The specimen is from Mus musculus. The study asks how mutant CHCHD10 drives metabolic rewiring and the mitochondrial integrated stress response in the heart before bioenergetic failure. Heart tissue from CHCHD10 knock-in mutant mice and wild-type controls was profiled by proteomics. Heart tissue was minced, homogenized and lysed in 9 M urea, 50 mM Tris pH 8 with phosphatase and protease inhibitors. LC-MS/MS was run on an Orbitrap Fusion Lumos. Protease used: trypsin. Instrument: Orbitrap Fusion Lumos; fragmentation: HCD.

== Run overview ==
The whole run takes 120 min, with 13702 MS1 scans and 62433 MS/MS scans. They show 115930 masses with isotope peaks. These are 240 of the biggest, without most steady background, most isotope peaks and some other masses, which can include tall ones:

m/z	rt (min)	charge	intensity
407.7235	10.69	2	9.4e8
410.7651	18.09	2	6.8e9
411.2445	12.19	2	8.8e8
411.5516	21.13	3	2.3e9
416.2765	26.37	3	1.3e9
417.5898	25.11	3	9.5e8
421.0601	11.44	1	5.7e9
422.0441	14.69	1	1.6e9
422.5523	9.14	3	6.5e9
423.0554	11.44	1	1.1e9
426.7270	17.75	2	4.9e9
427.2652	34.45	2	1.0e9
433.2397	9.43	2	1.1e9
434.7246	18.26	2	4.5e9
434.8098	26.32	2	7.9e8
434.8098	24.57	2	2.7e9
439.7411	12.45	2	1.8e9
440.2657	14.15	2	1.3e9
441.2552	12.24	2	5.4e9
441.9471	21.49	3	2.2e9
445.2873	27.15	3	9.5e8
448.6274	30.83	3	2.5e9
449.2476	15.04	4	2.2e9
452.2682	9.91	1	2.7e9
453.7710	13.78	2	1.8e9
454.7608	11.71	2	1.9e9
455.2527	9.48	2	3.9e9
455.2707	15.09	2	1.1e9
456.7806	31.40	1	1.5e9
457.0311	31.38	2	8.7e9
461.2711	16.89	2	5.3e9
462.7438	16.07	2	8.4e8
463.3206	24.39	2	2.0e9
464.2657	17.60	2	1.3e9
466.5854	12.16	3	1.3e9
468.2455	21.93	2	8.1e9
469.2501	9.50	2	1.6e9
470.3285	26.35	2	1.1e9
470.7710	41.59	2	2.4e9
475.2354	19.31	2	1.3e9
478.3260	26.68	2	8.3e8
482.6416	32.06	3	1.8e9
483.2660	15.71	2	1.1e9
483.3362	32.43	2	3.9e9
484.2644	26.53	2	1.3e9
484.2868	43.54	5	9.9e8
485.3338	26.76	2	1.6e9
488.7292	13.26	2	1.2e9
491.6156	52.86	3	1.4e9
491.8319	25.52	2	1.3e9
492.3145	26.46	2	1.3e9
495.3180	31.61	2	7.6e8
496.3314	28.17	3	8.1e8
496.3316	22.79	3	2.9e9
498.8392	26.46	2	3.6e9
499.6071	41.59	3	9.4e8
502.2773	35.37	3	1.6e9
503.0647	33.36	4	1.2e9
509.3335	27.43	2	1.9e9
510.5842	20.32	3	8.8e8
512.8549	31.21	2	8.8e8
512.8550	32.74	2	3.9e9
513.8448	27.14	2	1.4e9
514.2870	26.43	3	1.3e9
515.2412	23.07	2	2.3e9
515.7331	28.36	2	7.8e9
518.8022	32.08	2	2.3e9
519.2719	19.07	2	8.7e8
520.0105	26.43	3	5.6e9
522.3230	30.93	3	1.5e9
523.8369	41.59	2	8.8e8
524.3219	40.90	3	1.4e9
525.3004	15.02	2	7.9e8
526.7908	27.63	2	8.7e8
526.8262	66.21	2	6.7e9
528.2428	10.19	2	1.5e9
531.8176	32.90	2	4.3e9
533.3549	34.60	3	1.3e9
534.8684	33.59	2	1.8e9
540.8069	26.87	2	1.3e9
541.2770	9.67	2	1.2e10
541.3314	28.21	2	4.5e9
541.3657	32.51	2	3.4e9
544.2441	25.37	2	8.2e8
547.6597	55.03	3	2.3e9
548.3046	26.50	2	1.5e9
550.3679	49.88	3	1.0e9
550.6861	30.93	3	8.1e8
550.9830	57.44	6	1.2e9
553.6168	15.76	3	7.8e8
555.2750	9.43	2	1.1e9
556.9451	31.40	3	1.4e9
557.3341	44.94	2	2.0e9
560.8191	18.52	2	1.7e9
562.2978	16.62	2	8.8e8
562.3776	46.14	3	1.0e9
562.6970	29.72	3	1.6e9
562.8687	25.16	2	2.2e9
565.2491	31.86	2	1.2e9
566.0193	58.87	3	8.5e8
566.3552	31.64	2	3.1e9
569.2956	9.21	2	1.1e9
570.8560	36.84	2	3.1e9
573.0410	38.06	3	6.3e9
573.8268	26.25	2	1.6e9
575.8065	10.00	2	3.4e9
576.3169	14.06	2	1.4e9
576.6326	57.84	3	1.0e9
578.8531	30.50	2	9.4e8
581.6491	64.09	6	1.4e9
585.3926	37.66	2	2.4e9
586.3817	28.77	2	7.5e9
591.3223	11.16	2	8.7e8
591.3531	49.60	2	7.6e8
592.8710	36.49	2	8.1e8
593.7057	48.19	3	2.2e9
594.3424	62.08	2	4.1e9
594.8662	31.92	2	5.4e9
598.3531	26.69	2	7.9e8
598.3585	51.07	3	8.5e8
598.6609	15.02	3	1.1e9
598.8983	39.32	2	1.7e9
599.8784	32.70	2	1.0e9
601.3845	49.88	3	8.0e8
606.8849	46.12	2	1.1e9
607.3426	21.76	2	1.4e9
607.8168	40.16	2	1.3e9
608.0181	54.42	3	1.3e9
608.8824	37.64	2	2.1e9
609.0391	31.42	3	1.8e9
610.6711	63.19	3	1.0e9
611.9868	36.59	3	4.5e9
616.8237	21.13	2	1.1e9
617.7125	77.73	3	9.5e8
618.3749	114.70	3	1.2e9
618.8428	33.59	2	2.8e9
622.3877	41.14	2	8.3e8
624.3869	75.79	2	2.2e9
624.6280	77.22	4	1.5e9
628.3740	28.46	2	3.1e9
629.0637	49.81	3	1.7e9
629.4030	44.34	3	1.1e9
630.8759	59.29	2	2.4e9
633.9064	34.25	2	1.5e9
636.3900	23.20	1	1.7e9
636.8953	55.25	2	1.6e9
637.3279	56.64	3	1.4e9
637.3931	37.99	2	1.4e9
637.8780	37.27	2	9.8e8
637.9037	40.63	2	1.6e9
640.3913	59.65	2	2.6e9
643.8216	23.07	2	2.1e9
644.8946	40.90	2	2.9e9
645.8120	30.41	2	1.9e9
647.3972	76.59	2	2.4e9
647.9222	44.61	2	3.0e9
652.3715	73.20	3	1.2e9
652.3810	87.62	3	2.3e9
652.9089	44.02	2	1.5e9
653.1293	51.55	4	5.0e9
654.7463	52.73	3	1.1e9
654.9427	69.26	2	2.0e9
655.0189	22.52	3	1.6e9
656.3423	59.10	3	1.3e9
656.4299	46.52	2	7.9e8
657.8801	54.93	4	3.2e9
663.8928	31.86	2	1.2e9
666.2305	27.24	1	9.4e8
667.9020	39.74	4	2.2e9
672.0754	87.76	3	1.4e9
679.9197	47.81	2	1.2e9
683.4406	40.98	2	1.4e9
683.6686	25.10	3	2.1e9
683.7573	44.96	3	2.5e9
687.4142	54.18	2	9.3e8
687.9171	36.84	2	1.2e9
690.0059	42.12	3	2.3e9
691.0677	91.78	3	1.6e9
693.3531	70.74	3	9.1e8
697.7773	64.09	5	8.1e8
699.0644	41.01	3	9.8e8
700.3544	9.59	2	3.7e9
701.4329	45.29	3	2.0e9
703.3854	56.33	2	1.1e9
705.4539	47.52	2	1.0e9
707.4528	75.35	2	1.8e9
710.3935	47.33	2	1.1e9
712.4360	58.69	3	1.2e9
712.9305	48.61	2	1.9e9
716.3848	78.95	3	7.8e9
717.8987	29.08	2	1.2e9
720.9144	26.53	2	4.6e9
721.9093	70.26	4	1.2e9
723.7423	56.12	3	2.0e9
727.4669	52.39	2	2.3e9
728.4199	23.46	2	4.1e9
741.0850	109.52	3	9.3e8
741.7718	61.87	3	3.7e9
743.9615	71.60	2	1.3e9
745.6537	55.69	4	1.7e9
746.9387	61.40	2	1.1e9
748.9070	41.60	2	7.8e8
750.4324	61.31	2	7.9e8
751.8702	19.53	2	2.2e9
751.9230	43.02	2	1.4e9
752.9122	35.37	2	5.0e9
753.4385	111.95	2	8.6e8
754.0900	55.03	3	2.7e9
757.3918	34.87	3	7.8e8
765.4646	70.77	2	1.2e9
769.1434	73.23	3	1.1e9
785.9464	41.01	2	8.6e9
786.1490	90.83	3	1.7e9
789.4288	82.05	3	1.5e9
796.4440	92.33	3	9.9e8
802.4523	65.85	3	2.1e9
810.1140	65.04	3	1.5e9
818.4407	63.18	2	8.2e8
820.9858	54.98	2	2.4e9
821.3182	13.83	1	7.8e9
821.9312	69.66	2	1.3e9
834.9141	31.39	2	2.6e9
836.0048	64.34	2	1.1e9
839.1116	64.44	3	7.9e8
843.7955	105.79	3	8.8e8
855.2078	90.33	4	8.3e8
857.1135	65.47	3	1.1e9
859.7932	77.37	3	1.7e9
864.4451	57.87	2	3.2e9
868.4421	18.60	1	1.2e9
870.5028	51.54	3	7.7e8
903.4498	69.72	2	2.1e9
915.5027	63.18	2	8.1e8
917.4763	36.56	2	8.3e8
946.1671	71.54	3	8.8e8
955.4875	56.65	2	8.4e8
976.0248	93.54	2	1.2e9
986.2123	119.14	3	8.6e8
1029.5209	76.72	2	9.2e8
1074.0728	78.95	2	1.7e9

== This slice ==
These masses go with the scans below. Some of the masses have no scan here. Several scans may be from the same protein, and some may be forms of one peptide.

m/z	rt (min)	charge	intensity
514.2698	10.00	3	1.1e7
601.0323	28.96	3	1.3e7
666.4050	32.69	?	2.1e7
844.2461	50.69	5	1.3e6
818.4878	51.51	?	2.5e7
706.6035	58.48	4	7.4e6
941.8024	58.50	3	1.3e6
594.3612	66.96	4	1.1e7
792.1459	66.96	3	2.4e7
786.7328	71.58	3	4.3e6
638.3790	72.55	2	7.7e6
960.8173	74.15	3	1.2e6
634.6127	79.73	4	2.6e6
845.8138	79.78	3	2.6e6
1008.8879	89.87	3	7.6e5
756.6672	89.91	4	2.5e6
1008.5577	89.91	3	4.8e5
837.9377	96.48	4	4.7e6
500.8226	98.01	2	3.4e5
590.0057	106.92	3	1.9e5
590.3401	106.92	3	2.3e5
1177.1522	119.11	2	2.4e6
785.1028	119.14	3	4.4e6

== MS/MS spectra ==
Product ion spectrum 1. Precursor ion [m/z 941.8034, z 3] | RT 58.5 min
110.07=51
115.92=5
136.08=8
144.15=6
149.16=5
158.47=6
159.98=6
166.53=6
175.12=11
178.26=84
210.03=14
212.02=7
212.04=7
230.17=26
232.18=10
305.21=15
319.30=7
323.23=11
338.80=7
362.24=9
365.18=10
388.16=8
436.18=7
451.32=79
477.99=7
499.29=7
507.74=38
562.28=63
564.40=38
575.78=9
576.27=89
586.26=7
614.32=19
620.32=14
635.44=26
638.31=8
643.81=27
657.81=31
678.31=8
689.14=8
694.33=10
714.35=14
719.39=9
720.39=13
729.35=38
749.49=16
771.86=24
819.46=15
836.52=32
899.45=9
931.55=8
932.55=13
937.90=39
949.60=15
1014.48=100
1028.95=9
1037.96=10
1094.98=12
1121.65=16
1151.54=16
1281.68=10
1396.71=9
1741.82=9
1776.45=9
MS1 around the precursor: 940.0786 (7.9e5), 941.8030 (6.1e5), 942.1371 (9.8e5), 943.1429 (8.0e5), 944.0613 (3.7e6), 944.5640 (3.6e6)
Proposed peptide: [TMTpro]-GHDDLGDHYLDC[Carbamidomethyl]GDLSNALK[TMTpro]
P(correct): 99%
From: COP9 signalosome complex subunit 1 (Gps1, Q99LD4)
Peak identities: 110.07 is imm H; 136.08 is imm Y; 305.21 is intact tag; 362.24 is b1; 365.18 is b4++; 451.32 is y1; 499.29 is b2; 507.74 is b7++; 564.40 is y2; 576.27 is b8++; 614.32 is b3; 635.44 is y3; 657.81 is b9++; 714.35 is b10++; 729.35 is b4; 749.49 is y4; 771.86 is b11++; 836.52 is y5; 899.45 is b6; 937.90 is b14++; 949.60 is y6; 1014.48 is b7; 1028.95 is b16-H2O++; 1037.96 is b16++; 1094.98 is b17++; 1121.65 is y8; 1151.54 is b8; 1281.68 is y9; 1396.71 is y10

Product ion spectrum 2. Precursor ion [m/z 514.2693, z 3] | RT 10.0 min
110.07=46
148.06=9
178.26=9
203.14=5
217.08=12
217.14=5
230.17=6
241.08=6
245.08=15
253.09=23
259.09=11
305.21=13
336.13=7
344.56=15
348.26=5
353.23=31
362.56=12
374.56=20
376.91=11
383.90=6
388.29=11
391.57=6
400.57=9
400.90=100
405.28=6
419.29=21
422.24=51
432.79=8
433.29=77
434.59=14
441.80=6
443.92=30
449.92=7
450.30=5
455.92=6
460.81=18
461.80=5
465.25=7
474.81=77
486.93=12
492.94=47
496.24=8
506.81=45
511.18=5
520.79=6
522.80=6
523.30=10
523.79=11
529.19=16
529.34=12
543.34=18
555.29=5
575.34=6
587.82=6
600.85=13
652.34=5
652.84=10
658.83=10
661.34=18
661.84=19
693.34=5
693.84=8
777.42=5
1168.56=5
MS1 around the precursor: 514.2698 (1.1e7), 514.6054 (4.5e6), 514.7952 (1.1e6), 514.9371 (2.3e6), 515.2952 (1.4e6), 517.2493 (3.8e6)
Proposed peptide: [TMTpro]-QK[TMTpro]M[Oxidation]HDEE
P(correct): 95%
From: Uncharacterized protein (Q61931)
Peak identities: 110.07 is imm H; 148.06 is y1; 259.09 is y2-H2O; 305.21 is intact tag; 405.28 is a1; 433.29 is b2++; 492.94 is prec-CH4SO+++; 506.81 is b3++; 511.18 is y4-H2O; 529.19 is y4; 575.34 is b4++

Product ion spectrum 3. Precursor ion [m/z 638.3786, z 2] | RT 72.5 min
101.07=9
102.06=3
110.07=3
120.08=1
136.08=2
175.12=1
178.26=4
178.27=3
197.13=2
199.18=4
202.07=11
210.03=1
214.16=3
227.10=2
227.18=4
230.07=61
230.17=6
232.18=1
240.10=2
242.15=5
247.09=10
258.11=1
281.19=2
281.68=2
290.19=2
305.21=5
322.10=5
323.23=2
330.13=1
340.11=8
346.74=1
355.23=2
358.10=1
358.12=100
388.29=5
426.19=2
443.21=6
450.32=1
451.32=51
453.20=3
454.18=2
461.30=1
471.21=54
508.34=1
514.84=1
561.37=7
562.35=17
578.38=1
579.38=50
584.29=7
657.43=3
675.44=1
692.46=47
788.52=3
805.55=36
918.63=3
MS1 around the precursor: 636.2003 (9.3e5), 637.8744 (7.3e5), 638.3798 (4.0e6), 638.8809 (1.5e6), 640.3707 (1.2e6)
Proposed peptide: unidentified

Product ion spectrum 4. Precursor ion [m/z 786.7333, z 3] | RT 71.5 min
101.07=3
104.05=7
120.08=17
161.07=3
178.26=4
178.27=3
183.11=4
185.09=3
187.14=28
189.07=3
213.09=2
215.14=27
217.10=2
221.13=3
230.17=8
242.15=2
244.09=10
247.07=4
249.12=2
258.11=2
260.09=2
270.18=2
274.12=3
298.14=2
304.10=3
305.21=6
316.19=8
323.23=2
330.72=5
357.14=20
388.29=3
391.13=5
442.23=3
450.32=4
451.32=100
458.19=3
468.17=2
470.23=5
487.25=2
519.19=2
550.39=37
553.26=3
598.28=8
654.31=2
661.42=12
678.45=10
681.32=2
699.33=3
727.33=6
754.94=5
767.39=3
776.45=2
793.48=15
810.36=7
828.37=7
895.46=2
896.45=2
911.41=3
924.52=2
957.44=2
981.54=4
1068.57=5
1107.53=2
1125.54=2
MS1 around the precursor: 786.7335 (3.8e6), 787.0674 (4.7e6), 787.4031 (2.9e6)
Proposed peptide: TLTPSGDLQETFSGMDQVK[TMTpro]
P(correct): 99%
From: Presequence protease, mitochondrial (Pitrm1, Q8K411)
Peak identities: 101.07 is imm Q; 104.05 is imm M; 120.08 is imm F; 161.07 is internal-GM-CO; 185.09 is internal-PS; 187.14 is a2; 189.07 is internal-GM; 215.14 is b2; 221.13 is internal-TF-CO; 242.15 is internal-LQ; 244.09 is internal-DQ; 247.07 is internal-MD; 249.12 is internal-TF; 258.11 is internal-QE; 260.09 is internal-SGD; 304.10 is internal-GMD; 305.21 is intact tag; 316.19 is b3; 357.14 is internal-PSGD; 391.13 is internal-SGMD; 451.32 is y1; 470.23 is internal-PSGDL; 550.39 is y2; 598.28 is internal-PSGDLQ; 654.31 is b7-H2O; 661.42 is y3-NH3; 678.45 is y3; 767.39 is b8-H2O; 776.45 is y4-NH3; 793.48 is y4; 895.46 is b9-H2O; 896.45 is b9-H2O iso1; 924.52 is y5; 981.54 is y6; 1068.57 is y7; 1125.54 is b11-H2O

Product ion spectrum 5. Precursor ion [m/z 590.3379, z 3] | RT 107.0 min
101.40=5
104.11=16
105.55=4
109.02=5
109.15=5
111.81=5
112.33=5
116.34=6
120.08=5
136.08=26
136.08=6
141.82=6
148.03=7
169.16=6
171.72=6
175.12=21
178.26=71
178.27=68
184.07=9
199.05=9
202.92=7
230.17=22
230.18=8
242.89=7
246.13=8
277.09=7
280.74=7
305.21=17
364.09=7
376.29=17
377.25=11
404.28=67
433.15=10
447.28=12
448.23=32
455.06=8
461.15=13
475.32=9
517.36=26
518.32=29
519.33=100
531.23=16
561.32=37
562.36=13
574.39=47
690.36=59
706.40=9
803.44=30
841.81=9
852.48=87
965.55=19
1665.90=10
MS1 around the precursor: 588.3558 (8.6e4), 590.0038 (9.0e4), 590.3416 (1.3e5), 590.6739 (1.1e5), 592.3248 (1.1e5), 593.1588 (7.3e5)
Proposed peptide: [TMTpro]-VLGYDLLELC[Carbamidomethyl]LR picked at isotope +1
P(correct): 99%
From: Malonyl-CoA-acyl carrier protein transacylase, mitochondrial (Mcat, Q8R3F5)
Peak identities: 136.08 is imm Y; 175.12 is y1; 305.21 is intact tag; 376.29 is a1; 404.28 is b1; 448.23 is y3; 517.36 is b2; 561.32 is y4; 574.39 is b3; 690.36 is y5; 803.44 is y6; 852.48 is b5; 965.55 is b6

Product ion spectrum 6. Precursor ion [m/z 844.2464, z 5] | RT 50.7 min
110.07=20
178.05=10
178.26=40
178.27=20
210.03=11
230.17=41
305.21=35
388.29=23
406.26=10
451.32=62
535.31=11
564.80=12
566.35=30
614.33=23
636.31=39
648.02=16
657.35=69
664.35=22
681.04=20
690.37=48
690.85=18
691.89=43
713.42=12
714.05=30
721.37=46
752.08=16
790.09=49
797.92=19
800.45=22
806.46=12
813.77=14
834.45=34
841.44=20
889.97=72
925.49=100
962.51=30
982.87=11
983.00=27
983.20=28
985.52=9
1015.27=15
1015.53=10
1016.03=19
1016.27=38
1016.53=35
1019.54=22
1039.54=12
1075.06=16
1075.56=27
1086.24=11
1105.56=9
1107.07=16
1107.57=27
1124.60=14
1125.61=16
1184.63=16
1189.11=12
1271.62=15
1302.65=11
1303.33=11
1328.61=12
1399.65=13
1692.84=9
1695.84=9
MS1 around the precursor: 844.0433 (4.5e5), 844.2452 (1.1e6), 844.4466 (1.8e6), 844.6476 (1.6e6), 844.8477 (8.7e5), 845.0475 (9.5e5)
Proposed peptide: [TMTpro]-TEEGLQGHDHK[TMTpro]EVALDAPSPDRTPEVSFDK[TMTpro]
P(correct): 99%
From: Complex I intermediate-associated protein 30, mitochondrial (Ndufaf1, Q9CWX2)
Peak identities: 110.07 is imm H; 305.21 is intact tag; 406.26 is b1; 451.32 is y1; 535.31 is b2; 566.35 is y2; 614.33 is b11+++; 636.31 is b9++; 657.35 is b12+++; 664.35 is b3; 690.37 is b13+++; 691.89 is y9++; 713.42 is y3; 714.05 is b14+++; 721.37 is b4; 790.09 is b16+++; 797.92 is y11++; 800.45 is y4; 806.46 is a5; 813.77 is b17+++; 834.45 is b5; 841.44 is y12++; 889.97 is y13++; 925.49 is y14++; 962.51 is b6; 982.87 is y21+++; 983.00 is y15++; 983.20 is y21+++ iso1; 985.52 is b12++; 1019.54 is b7; 1039.54 is y16++; 1075.06 is y17++; 1075.56 is y17++ iso1; 1124.60 is y18++; 1125.61 is y7; 1184.63 is b16++; 1189.11 is y19++; 1271.62 is b9

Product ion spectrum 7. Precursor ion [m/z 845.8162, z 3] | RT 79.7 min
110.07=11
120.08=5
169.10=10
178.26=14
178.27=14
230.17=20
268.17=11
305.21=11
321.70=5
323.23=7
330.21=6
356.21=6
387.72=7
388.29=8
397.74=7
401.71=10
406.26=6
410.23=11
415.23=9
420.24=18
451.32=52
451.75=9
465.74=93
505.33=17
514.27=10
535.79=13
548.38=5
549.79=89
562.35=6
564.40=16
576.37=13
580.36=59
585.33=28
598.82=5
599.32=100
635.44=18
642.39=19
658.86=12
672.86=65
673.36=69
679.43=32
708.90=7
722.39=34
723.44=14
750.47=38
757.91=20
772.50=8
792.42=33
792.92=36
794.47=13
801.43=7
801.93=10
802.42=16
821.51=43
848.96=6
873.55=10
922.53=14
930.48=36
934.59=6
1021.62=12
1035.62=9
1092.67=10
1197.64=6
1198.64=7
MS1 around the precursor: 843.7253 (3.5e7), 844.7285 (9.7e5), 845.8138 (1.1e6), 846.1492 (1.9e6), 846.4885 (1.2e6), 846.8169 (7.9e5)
Proposed peptide: [TMTpro]-TVHC[Carbamidomethyl]QPAVFVASLAAVEK[TMTpro]
P(correct): 99%
From: Malonyl-CoA-acyl carrier protein transacylase, mitochondrial (Mcat, Q8R3F5)
Peak identities: 110.07 is imm H; 120.08 is imm F; 169.10 is internal-PA; 268.17 is internal-PAV; 305.21 is intact tag; 321.70 is b3++; 401.71 is b4++; 406.26 is b1; 415.23 is internal-PAVF; 451.32 is y1; 465.74 is b5++; 505.33 is b2; 514.27 is b6++; 549.79 is b7++; 562.35 is y2-H2O; 580.36 is y2; 599.32 is b8++; 642.39 is b3; 672.86 is b9++; 673.36 is b9++ iso1; 679.43 is y3; 722.39 is b10++; 750.47 is y4; 757.91 is b11++; 792.42 is b12-H2O++; 792.92 is b12-H2O++ iso1; 794.47 is y13-H2O++; 801.43 is b12++; 801.93 is b12++ iso1; 802.42 is b4; 821.51 is y5; 848.96 is b13-H2O++; 930.48 is b5; 934.59 is y6; 1021.62 is y7; 1092.67 is y8; 1197.64 is b8; 1198.64 is b8 iso1
Another precursor seems to contribute: [TMTpro]-SALFAQINQGESITHALK[TMTpro] (3+, m/z 846.15): 564.40 is y2; 576.37 is b3; 635.44 is y3; 772.50 is y4; 873.55 is y5; 922.53 is b6; 1035.62 is b7

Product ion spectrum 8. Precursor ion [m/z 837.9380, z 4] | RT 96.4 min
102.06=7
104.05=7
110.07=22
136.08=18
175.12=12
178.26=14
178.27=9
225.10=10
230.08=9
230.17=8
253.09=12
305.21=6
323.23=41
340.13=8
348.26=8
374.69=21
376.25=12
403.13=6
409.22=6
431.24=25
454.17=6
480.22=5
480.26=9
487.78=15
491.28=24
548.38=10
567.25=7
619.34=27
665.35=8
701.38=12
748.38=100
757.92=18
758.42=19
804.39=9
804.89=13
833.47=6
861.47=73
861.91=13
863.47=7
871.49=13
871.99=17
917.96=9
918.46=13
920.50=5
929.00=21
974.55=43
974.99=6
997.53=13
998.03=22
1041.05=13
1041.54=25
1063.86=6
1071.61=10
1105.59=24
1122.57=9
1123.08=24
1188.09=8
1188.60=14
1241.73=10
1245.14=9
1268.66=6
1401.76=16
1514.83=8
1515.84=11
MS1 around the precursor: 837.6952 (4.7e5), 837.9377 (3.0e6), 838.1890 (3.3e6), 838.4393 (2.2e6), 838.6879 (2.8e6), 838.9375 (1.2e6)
Proposed peptide: [TMTpro]-AGADIELGC[Carbamidomethyl]STPLMEAAQ[Deamidated]EGHLELVK[TMTpro]
P(correct): 30%
Close rivals: [TMTpro]-AGADIELGC[Carbamidomethyl]STPLMEAAQEGHLELVK[TMTpro] picked at isotope +1, 5%; something else, 65%
The 1 Da shift has two readings: isotope or deamidation.
From: Ankyrin repeat domain-containing protein 17 (Ankrd17, Q99NH0), if the peptide is right
Peak identities (first sequence): 102.06 is imm E; 104.05 is imm M; 110.07 is imm H; 305.21 is intact tag; 348.26 is a1; 376.25 is b1; 619.34 is b4; 833.47 is a6; 861.47 is b6; 974.55 is b7; 1188.09 is y19++; 1188.60 is y19++ iso1

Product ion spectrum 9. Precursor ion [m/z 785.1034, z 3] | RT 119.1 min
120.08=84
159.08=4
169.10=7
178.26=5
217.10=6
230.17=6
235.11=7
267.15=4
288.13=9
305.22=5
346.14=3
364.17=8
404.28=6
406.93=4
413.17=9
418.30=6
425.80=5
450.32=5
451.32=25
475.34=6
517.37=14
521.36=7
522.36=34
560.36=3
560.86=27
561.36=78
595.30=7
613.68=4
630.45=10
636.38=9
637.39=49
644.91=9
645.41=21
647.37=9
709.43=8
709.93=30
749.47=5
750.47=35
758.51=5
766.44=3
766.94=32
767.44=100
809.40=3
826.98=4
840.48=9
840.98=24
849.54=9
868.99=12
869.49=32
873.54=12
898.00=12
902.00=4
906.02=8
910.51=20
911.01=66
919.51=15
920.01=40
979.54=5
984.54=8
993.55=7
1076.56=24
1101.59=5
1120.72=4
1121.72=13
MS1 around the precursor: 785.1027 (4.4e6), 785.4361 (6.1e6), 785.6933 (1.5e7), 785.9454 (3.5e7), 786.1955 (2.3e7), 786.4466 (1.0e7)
Proposed peptide: [TMTpro]-VILQDFTGVPAVVDFAAMR
P(correct): 90%
From: Cytoplasmic aconitate hydratase (Aco1, P28271)
Peak identities: 120.08 is imm F; 305.22 is intact tag; 404.28 is b1; 517.37 is b2; 595.30 is y5; 630.45 is b3; 758.51 is b4; 809.40 is y7; 873.54 is b5; 1076.56 is y10

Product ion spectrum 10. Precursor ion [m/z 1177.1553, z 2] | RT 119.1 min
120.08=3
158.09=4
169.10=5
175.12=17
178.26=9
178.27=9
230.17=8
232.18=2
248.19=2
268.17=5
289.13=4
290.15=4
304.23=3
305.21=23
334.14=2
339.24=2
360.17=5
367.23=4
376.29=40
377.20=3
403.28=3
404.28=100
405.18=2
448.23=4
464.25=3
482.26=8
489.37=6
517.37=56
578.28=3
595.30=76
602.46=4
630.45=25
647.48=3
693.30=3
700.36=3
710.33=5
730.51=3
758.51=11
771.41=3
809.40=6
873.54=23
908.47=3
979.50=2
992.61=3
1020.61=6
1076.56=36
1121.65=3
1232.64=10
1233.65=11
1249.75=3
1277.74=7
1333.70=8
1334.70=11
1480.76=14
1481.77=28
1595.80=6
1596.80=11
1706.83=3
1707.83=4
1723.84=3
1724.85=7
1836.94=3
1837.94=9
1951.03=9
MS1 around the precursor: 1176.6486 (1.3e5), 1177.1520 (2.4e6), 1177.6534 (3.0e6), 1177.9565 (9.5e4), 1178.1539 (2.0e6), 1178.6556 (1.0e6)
The same neutral mass as scan 9, at another charge and at about the same time. Recurring here: scan 9's b1, b2, b3, b4, b5, y5, y7 and y10.
Proposed peptide: [TMTpro]-VILQDFTGVPAVVDFAAMR
P(correct): 99%
From: Cytoplasmic aconitate hydratase (Aco1, P28271)
Peak identities: 120.08 is imm F; 158.09 is y1-NH3; 169.10 is internal-PA; 175.12 is y1; 268.17 is internal-VPA; 289.13 is y2-NH3; 290.15 is internal-FAA; 305.21 is intact tag; 334.14 is internal-DFA; 360.17 is y3-NH3; 367.23 is internal-VPAV; 376.29 is a1; 377.20 is y3; 404.28 is b1; 405.18 is internal-DFAA; 448.23 is y4; 482.26 is internal-PAVVD; 489.37 is a2; 517.37 is b2; 578.28 is y5-NH3; 595.30 is y5; 602.46 is a3; 630.45 is b3; 693.30 is y6-NH3; 710.33 is y6; 730.51 is a4; 758.51 is b4; 809.40 is y7; 873.54 is b5; 908.47 is y8; 979.50 is y9; 992.61 is a6; 1020.61 is b6; 1076.56 is y10; 1121.65 is b7; 1232.64 is y12; 1233.65 is y12 iso1; 1249.75 is a9; 1277.74 is b9; 1333.70 is y13; 1334.70 is y13 iso1; 1480.76 is y14; 1595.80 is y15; 1596.80 is y15 iso1; 1706.83 is y16-NH3; 1707.83 is y16-NH3 iso1; 1723.84 is y16; 1836.94 is y17

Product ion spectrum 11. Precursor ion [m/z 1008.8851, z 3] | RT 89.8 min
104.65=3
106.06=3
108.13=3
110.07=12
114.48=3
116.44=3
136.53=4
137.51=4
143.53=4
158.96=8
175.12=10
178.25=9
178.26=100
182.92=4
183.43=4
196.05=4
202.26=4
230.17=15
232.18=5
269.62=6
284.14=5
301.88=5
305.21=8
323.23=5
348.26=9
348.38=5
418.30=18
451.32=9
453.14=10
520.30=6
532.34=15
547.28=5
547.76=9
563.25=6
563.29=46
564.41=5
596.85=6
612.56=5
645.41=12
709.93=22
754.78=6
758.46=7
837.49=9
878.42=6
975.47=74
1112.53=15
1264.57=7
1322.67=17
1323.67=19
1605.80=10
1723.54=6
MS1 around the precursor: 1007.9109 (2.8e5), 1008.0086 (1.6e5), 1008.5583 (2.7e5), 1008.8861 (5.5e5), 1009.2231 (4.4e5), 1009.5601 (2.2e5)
Proposed peptide: [TMTpro]-LNPLK[TMTpro]DEPWPLHPWEPGSFR picked at isotope +1
P(correct): 99%
From: Large ribosomal subunit protein uL3m (Mrpl3, Q99N95)
Peak identities: 110.07 is imm H; 175.12 is y1; 284.14 is internal-PW; 305.21 is intact tag; 418.30 is b1; 532.34 is b2; 547.76 is y9-H2O++; 563.29 is y5; 645.41 is b6++; 709.93 is b7++; 758.46 is b8++; 878.42 is y7; 975.47 is y8; 1112.53 is y9; 1322.67 is y11; 1323.67 is y11 iso1; 1605.80 is y13

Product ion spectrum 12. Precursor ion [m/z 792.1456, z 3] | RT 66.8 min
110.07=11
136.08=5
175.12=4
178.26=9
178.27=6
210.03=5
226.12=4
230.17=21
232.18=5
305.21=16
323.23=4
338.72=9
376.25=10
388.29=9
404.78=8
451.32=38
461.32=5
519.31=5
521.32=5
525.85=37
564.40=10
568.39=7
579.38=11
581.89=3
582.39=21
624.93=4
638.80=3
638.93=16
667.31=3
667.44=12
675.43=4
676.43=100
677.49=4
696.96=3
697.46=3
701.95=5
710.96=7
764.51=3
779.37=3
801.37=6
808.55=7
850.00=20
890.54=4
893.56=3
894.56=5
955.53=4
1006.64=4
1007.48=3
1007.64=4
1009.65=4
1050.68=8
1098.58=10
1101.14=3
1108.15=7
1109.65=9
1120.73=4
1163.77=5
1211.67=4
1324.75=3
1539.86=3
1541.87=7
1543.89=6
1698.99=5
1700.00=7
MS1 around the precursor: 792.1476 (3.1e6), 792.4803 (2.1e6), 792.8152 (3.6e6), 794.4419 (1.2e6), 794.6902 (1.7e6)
Proposed peptide: [TMTpro]-AK[TMTpro]IELLGSYDPQK[TMTpro]
P(correct): 99%
From: Low molecular weight phosphotyrosine protein phosphatase (Acp1, Q9D358)
Peak identities: 136.08 is imm Y; 226.12 is internal-PQ; 305.21 is intact tag; 338.72 is y3++; 376.25 is b1; 404.78 is b2++; 451.32 is y1; 461.32 is b3++; 525.85 is b4++; 579.38 is y2; 582.39 is b5++; 638.93 is b6++; 667.44 is b7++; 676.43 is y3; 701.95 is b8-H2O++; 710.96 is b8++; 808.55 is b2; 850.00 is b10++; 1050.68 is b4; 1098.58 is y7; 1163.77 is b5; 1211.67 is y8; 1324.75 is y9; 1698.99 is b10; 1700.00 is b10 iso1

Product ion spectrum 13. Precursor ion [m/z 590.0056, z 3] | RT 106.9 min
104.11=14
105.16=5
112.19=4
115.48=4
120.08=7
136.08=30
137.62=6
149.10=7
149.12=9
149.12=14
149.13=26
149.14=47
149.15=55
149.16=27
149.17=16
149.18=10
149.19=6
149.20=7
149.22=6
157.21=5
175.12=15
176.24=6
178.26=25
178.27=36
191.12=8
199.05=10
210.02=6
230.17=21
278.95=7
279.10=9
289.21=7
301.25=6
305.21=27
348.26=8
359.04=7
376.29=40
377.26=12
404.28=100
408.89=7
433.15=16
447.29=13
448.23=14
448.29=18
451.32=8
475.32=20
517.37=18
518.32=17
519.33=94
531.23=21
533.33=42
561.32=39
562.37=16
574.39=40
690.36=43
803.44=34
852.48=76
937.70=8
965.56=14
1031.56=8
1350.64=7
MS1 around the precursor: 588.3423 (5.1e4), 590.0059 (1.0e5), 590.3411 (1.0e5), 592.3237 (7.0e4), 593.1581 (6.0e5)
Proposed peptide: [TMTpro]-VLGYDLLELC[Carbamidomethyl]LR
P(correct): 99%
From: Malonyl-CoA-acyl carrier protein transacylase, mitochondrial (Mcat, Q8R3F5)
Peak identities: 136.08 is imm Y; 175.12 is y1; 305.21 is intact tag; 376.29 is a1; 404.28 is b1; 448.23 is y3; 517.37 is b2; 561.32 is y4; 574.39 is b3; 690.36 is y5; 803.44 is y6; 852.48 is b5; 965.56 is b6; 1031.56 is y8

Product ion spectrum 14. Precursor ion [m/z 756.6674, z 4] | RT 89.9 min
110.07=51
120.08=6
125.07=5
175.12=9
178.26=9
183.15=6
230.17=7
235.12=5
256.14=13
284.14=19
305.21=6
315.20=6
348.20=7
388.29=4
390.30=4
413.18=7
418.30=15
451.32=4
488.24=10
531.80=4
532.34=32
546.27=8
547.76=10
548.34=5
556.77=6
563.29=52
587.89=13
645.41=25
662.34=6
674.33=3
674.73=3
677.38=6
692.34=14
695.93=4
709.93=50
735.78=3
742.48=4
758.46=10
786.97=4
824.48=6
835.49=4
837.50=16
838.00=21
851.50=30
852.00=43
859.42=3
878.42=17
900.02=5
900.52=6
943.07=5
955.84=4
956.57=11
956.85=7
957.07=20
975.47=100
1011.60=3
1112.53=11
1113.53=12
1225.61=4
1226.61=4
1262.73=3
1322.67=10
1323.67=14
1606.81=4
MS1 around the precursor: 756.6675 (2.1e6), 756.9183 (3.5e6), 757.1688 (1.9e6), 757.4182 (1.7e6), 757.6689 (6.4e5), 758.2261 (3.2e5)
Proposed peptide: [TMTpro]-LNPLK[TMTpro]DEPWPLHPWEPGSFR
P(correct): 99%
From: Large ribosomal subunit protein uL3m (Mrpl3, Q99N95)
Peak identities: 110.07 is imm H; 120.08 is imm F; 175.12 is y1; 235.12 is internal-HP; 256.14 is internal-PW-CO; 284.14 is internal-PW; 305.21 is intact tag; 348.20 is internal-PLH; 390.30 is a1; 413.18 is internal-EPW; 418.30 is b1; 488.24 is y8++; 532.34 is b2; 546.27 is y5-NH3; 547.76 is y9-H2O++; 548.34 is internal-K[TMTpro]D; 556.77 is y9++; 563.29 is y5; 587.89 is b5++; 645.41 is b6++; 674.33 is y6-H2O; 677.38 is internal-K[TMTpro]DE; 692.34 is y6; 709.93 is b7++; 742.48 is b4; 758.46 is b8++; 851.50 is b9++; 852.00 is b9++ iso1; 878.42 is y7; 900.02 is b10++; 900.52 is b10++ iso1; 975.47 is y8; 1112.53 is y9; 1113.53 is y9 iso1; 1225.61 is y10; 1226.61 is y10 iso1; 1322.67 is y11; 1323.67 is y11 iso1

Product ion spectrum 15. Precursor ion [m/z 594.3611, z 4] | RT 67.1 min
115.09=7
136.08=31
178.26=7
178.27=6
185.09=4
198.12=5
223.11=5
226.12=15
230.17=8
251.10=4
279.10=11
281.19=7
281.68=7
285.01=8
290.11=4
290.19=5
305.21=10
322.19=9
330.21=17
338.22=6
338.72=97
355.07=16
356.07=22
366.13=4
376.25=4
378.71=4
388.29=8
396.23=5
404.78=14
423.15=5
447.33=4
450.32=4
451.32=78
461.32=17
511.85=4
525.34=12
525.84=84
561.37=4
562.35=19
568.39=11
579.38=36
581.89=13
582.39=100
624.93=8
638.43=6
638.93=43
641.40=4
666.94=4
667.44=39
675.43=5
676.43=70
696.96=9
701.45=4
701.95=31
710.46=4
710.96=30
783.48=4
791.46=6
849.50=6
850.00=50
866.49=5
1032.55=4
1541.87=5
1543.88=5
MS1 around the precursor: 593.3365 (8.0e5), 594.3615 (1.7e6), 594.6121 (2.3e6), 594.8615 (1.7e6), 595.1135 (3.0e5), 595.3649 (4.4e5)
Same neutral mass as scan 12, in a different charge state and at about the same time. The peaks in common include scan 12's b6++, b7++, b8++, b10++, y1, y2, y3 and y3++.
Proposed peptide: [TMTpro]-AK[TMTpro]IELLGSYDPQK[TMTpro]
P(correct): 99%
From: Low molecular weight phosphotyrosine protein phosphatase (Acp1, Q9D358)
Peak identities: 136.08 is imm Y; 198.12 is internal-PQ-CO; 223.11 is internal-SY-CO; 226.12 is internal-PQ; 251.10 is internal-SY; 279.10 is internal-YD; 281.68 is y2-NH3++; 290.19 is y2++; 305.21 is intact tag; 330.21 is y3-NH3++; 338.72 is y3++; 366.13 is internal-SYD; 376.25 is b1; 396.23 is y4++; 404.78 is b2++; 423.15 is internal-GSYD; 451.32 is y1; 461.32 is b3++; 525.84 is b4++; 561.37 is y2-H2O; 562.35 is y2-NH3; 579.38 is y2; 582.39 is b5++; 638.93 is b6++; 667.44 is b7++; 676.43 is y3; 701.95 is b8-H2O++; 710.96 is b8++; 783.48 is b9-H2O++; 791.46 is y4; 850.00 is b10++

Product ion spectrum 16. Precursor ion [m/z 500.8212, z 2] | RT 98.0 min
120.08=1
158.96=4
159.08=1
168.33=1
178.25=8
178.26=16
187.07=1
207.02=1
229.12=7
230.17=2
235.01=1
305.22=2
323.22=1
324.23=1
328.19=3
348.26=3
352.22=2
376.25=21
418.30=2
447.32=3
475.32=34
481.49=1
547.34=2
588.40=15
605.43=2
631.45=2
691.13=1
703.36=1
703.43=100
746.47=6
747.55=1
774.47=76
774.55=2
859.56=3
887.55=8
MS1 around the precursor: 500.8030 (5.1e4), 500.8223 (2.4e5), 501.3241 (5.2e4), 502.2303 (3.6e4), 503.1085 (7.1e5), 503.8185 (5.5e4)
Proposed peptide: no peptide assigned

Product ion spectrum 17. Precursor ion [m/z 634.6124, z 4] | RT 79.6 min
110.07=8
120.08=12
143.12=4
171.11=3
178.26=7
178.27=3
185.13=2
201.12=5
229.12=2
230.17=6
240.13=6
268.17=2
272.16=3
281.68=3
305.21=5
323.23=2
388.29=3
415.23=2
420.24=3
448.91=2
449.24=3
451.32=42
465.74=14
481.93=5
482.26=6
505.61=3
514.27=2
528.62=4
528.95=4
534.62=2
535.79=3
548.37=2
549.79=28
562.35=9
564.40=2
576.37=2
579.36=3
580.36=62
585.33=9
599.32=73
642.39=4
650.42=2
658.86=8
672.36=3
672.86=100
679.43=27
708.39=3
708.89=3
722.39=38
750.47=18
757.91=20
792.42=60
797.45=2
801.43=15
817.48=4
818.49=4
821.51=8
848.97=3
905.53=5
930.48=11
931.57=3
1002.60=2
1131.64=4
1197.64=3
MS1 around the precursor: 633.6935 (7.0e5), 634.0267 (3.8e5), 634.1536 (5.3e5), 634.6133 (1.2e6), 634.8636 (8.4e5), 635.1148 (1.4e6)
The same neutral mass as scan 7, at another charge and at about the same time. Shared peaks include that scan's b10++, b11++, b12++, y1, y2, y3, y4 and y5.
Proposed peptide: [TMTpro]-TVHC[Carbamidomethyl]QPAVFVASLAAVEK[TMTpro]
P(correct): 99%
From: Malonyl-CoA-acyl carrier protein transacylase, mitochondrial (Mcat, Q8R3F5)
Peak identities: 110.07 is imm H; 120.08 is imm F; 143.12 is internal-AV-CO; 171.11 is internal-AV; 185.13 is internal-LA; 201.12 is internal-SL; 229.12 is internal-VE; 268.17 is internal-PAV; 272.16 is internal-ASL; 281.68 is y2-H2O++; 305.21 is intact tag; 415.23 is internal-PAVF; 451.32 is y1; 465.74 is b5++; 514.27 is b6++; 549.79 is b7++; 562.35 is y2-H2O; 580.36 is y2; 599.32 is b8++; 642.39 is b3; 672.86 is b9++; 679.43 is y3; 722.39 is b10++; 750.47 is y4; 757.91 is b11++; 792.42 is b12-H2O++; 801.43 is b12++; 821.51 is y5; 848.97 is b13-H2O++; 930.48 is b5; 1197.64 is b8

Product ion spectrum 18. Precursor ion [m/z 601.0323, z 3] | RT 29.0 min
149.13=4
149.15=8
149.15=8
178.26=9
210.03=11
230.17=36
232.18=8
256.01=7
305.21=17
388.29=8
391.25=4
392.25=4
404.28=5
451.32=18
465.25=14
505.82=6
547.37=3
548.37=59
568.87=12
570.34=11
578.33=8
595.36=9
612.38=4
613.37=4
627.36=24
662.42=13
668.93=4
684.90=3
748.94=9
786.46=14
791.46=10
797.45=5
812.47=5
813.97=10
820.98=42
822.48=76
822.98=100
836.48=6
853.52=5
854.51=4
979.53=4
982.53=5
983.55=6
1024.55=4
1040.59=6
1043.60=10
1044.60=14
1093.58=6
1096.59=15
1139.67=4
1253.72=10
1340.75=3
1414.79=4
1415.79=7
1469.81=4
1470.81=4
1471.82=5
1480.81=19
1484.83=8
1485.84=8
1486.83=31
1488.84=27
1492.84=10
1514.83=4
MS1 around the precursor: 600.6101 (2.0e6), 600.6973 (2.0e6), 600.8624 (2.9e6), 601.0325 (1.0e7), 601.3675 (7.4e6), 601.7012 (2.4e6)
Proposed peptide: [TMTpro]-C[Carbamidomethyl]LK[TMTpro]ENPK[TMTpro]
P(correct): 99%
From: Presequence protease, mitochondrial (Pitrm1, Q8K411)
Peak identities: 305.21 is intact tag; 451.32 is y1; 465.25 is b1; 505.82 is b3++; 548.37 is y2; 570.34 is b4++; 578.33 is b2; 595.36 is prec-NH3+++; 612.38 is y5++; 627.36 is b5++; 662.42 is y3; 668.93 is y6++; 791.46 is y4; 1139.67 is b4; 1253.72 is b5

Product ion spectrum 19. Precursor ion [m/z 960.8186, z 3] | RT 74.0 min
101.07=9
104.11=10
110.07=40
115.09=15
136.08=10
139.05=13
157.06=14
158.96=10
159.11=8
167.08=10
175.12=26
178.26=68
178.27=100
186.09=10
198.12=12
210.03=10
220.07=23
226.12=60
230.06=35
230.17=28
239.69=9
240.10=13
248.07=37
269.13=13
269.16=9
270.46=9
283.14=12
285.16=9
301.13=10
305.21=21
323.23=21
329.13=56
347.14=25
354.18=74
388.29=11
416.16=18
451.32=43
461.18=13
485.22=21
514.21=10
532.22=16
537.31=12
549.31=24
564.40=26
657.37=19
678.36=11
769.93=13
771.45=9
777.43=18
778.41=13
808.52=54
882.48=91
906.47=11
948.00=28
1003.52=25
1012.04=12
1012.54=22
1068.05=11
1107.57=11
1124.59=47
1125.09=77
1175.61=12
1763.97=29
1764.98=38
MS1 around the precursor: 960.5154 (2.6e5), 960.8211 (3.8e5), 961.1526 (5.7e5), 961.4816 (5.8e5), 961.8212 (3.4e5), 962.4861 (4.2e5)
Proposed peptide: C[Carbamidomethyl]SVNATPQQMPQAEK[TMTpro]EVENFLR
P(correct): 99%
From: Presequence protease, mitochondrial (Pitrm1, Q8K411)
Peak identities: 101.07 is imm Q; 175.12 is y1; 220.07 is a2; 230.06 is b2-H2O; 248.07 is b2; 285.16 is internal-VNA; 305.21 is intact tag; 329.13 is b3-H2O; 347.14 is b3; 354.18 is internal-PQQ; 461.18 is b4; 485.22 is internal-PQQM; 514.21 is b5-H2O; 532.22 is b5; 549.31 is y4; 678.36 is y5; 769.93 is y10++; 777.43 is y6; 882.48 is y12++; 906.47 is y7; 948.00 is y13++; 1003.52 is y14-NH3++; 1012.04 is y14++; 1012.54 is y14++ iso1; 1124.59 is y16++; 1125.09 is y16++ iso1; 1763.97 is y12; 1764.98 is y12 iso1

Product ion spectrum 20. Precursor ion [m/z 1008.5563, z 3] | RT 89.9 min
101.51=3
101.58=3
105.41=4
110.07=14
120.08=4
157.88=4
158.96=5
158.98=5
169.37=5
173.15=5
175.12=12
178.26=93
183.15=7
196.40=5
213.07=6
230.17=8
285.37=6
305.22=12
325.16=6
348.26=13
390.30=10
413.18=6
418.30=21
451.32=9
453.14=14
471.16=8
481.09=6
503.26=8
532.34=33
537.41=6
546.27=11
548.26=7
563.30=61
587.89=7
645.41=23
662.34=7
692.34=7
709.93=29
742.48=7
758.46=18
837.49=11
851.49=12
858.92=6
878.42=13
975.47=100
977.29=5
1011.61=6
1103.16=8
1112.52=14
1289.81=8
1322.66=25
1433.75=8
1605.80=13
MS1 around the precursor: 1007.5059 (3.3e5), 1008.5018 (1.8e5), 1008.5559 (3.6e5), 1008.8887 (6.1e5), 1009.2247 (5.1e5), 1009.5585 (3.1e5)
Same neutral mass as scan 14, at another charge and at about the same time. Shared peaks include that scan's b9++, y1, y5, y6, y7, y8, y9 and y11.
Proposed peptide: [TMTpro]-LNPLK[TMTpro]DEPWPLHPWEPGSFR
P(correct): 99%
From: Large ribosomal subunit protein uL3m (Mrpl3, Q99N95)
Peak identities: 110.07 is imm H; 120.08 is imm F; 175.12 is y1; 305.22 is intact tag; 390.30 is a1; 413.18 is internal-EPW; 418.30 is b1; 532.34 is b2; 546.27 is y5-NH3; 563.30 is y5; 587.89 is b5++; 645.41 is b6++; 692.34 is y6; 709.93 is b7++; 742.48 is b4; 758.46 is b8++; 851.49 is b9++; 858.92 is y14-H2O++; 878.42 is y7; 975.47 is y8; 1112.52 is y9; 1289.81 is b6; 1322.66 is y11; 1605.80 is y13

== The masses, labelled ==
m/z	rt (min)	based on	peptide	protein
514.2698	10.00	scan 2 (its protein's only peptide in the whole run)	[TMTpro]-QK[TMTpro]M[Oxidation]HDEE	Uncharacterized protein (Q61931) (rests on one peptide)
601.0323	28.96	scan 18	[TMTpro]-C[Carbamidomethyl]LK[TMTpro]ENPK[TMTpro]	Pitrm1
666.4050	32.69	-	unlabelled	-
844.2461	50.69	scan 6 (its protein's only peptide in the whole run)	[TMTpro]-TEEGLQGHDHK[TMTpro]EVALDAPSPDRTPEVSFDK[TMTpro]	Ndufaf1 (rests on one peptide)
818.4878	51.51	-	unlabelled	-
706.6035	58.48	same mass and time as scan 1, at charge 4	[TMTpro]-GHDDLGDHYLDC[Carbamidomethyl]GDLSNALK[TMTpro]	Gps1
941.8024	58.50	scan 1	[TMTpro]-GHDDLGDHYLDC[Carbamidomethyl]GDLSNALK[TMTpro]	Gps1
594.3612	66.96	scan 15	[TMTpro]-AK[TMTpro]IELLGSYDPQK[TMTpro]	Acp1
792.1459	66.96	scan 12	[TMTpro]-AK[TMTpro]IELLGSYDPQK[TMTpro]	Acp1
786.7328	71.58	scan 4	TLTPSGDLQETFSGMDQVK[TMTpro]	Pitrm1
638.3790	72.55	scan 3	unlabelled	-
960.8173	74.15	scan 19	C[Carbamidomethyl]SVNATPQQMPQAEK[TMTpro]EVENFLR	Pitrm1
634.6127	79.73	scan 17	[TMTpro]-TVHC[Carbamidomethyl]QPAVFVASLAAVEK[TMTpro]	Mcat
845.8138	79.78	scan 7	[TMTpro]-TVHC[Carbamidomethyl]QPAVFVASLAAVEK[TMTpro]	Mcat
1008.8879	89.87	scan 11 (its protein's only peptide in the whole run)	[TMTpro]-LNPLK[TMTpro]DEPWPLHPWEPGSFR picked at isotope +1	Mrpl3 (rests on one peptide)
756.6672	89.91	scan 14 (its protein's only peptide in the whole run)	[TMTpro]-LNPLK[TMTpro]DEPWPLHPWEPGSFR	Mrpl3 (rests on one peptide)
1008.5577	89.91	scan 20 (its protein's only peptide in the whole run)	[TMTpro]-LNPLK[TMTpro]DEPWPLHPWEPGSFR	Mrpl3 (rests on one peptide)
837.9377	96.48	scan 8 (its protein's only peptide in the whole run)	[TMTpro]-AGADIELGC[Carbamidomethyl]STPLMEAAQ[Deamidated]EGHLELVK[TMTpro] (only a guess)	Ankrd17, if the peptide is right (rests on one peptide)
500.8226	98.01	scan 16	unlabelled	-
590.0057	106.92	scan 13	[TMTpro]-VLGYDLLELC[Carbamidomethyl]LR	Mcat
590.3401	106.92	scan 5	[TMTpro]-VLGYDLLELC[Carbamidomethyl]LR picked at isotope +1	Mcat
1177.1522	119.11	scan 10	[TMTpro]-VILQDFTGVPAVVDFAAMR	Aco1
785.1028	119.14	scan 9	[TMTpro]-VILQDFTGVPAVVDFAAMR	Aco1

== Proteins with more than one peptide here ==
- Scans 4, 18 and 19: 3 peptides of Presequence protease, mitochondrial (Pitrm1, Q8K411). These scans cover residues 477-483, 729-747 and 780-801 of its 1036 residues.
- Scans 5, 7, 13 and 17: 2 peptides of Malonyl-CoA-acyl carrier protein transacylase, mitochondrial (Mcat, Q8R3F5). These scans cover residues 95-106 and 115-132 of its 381 residues.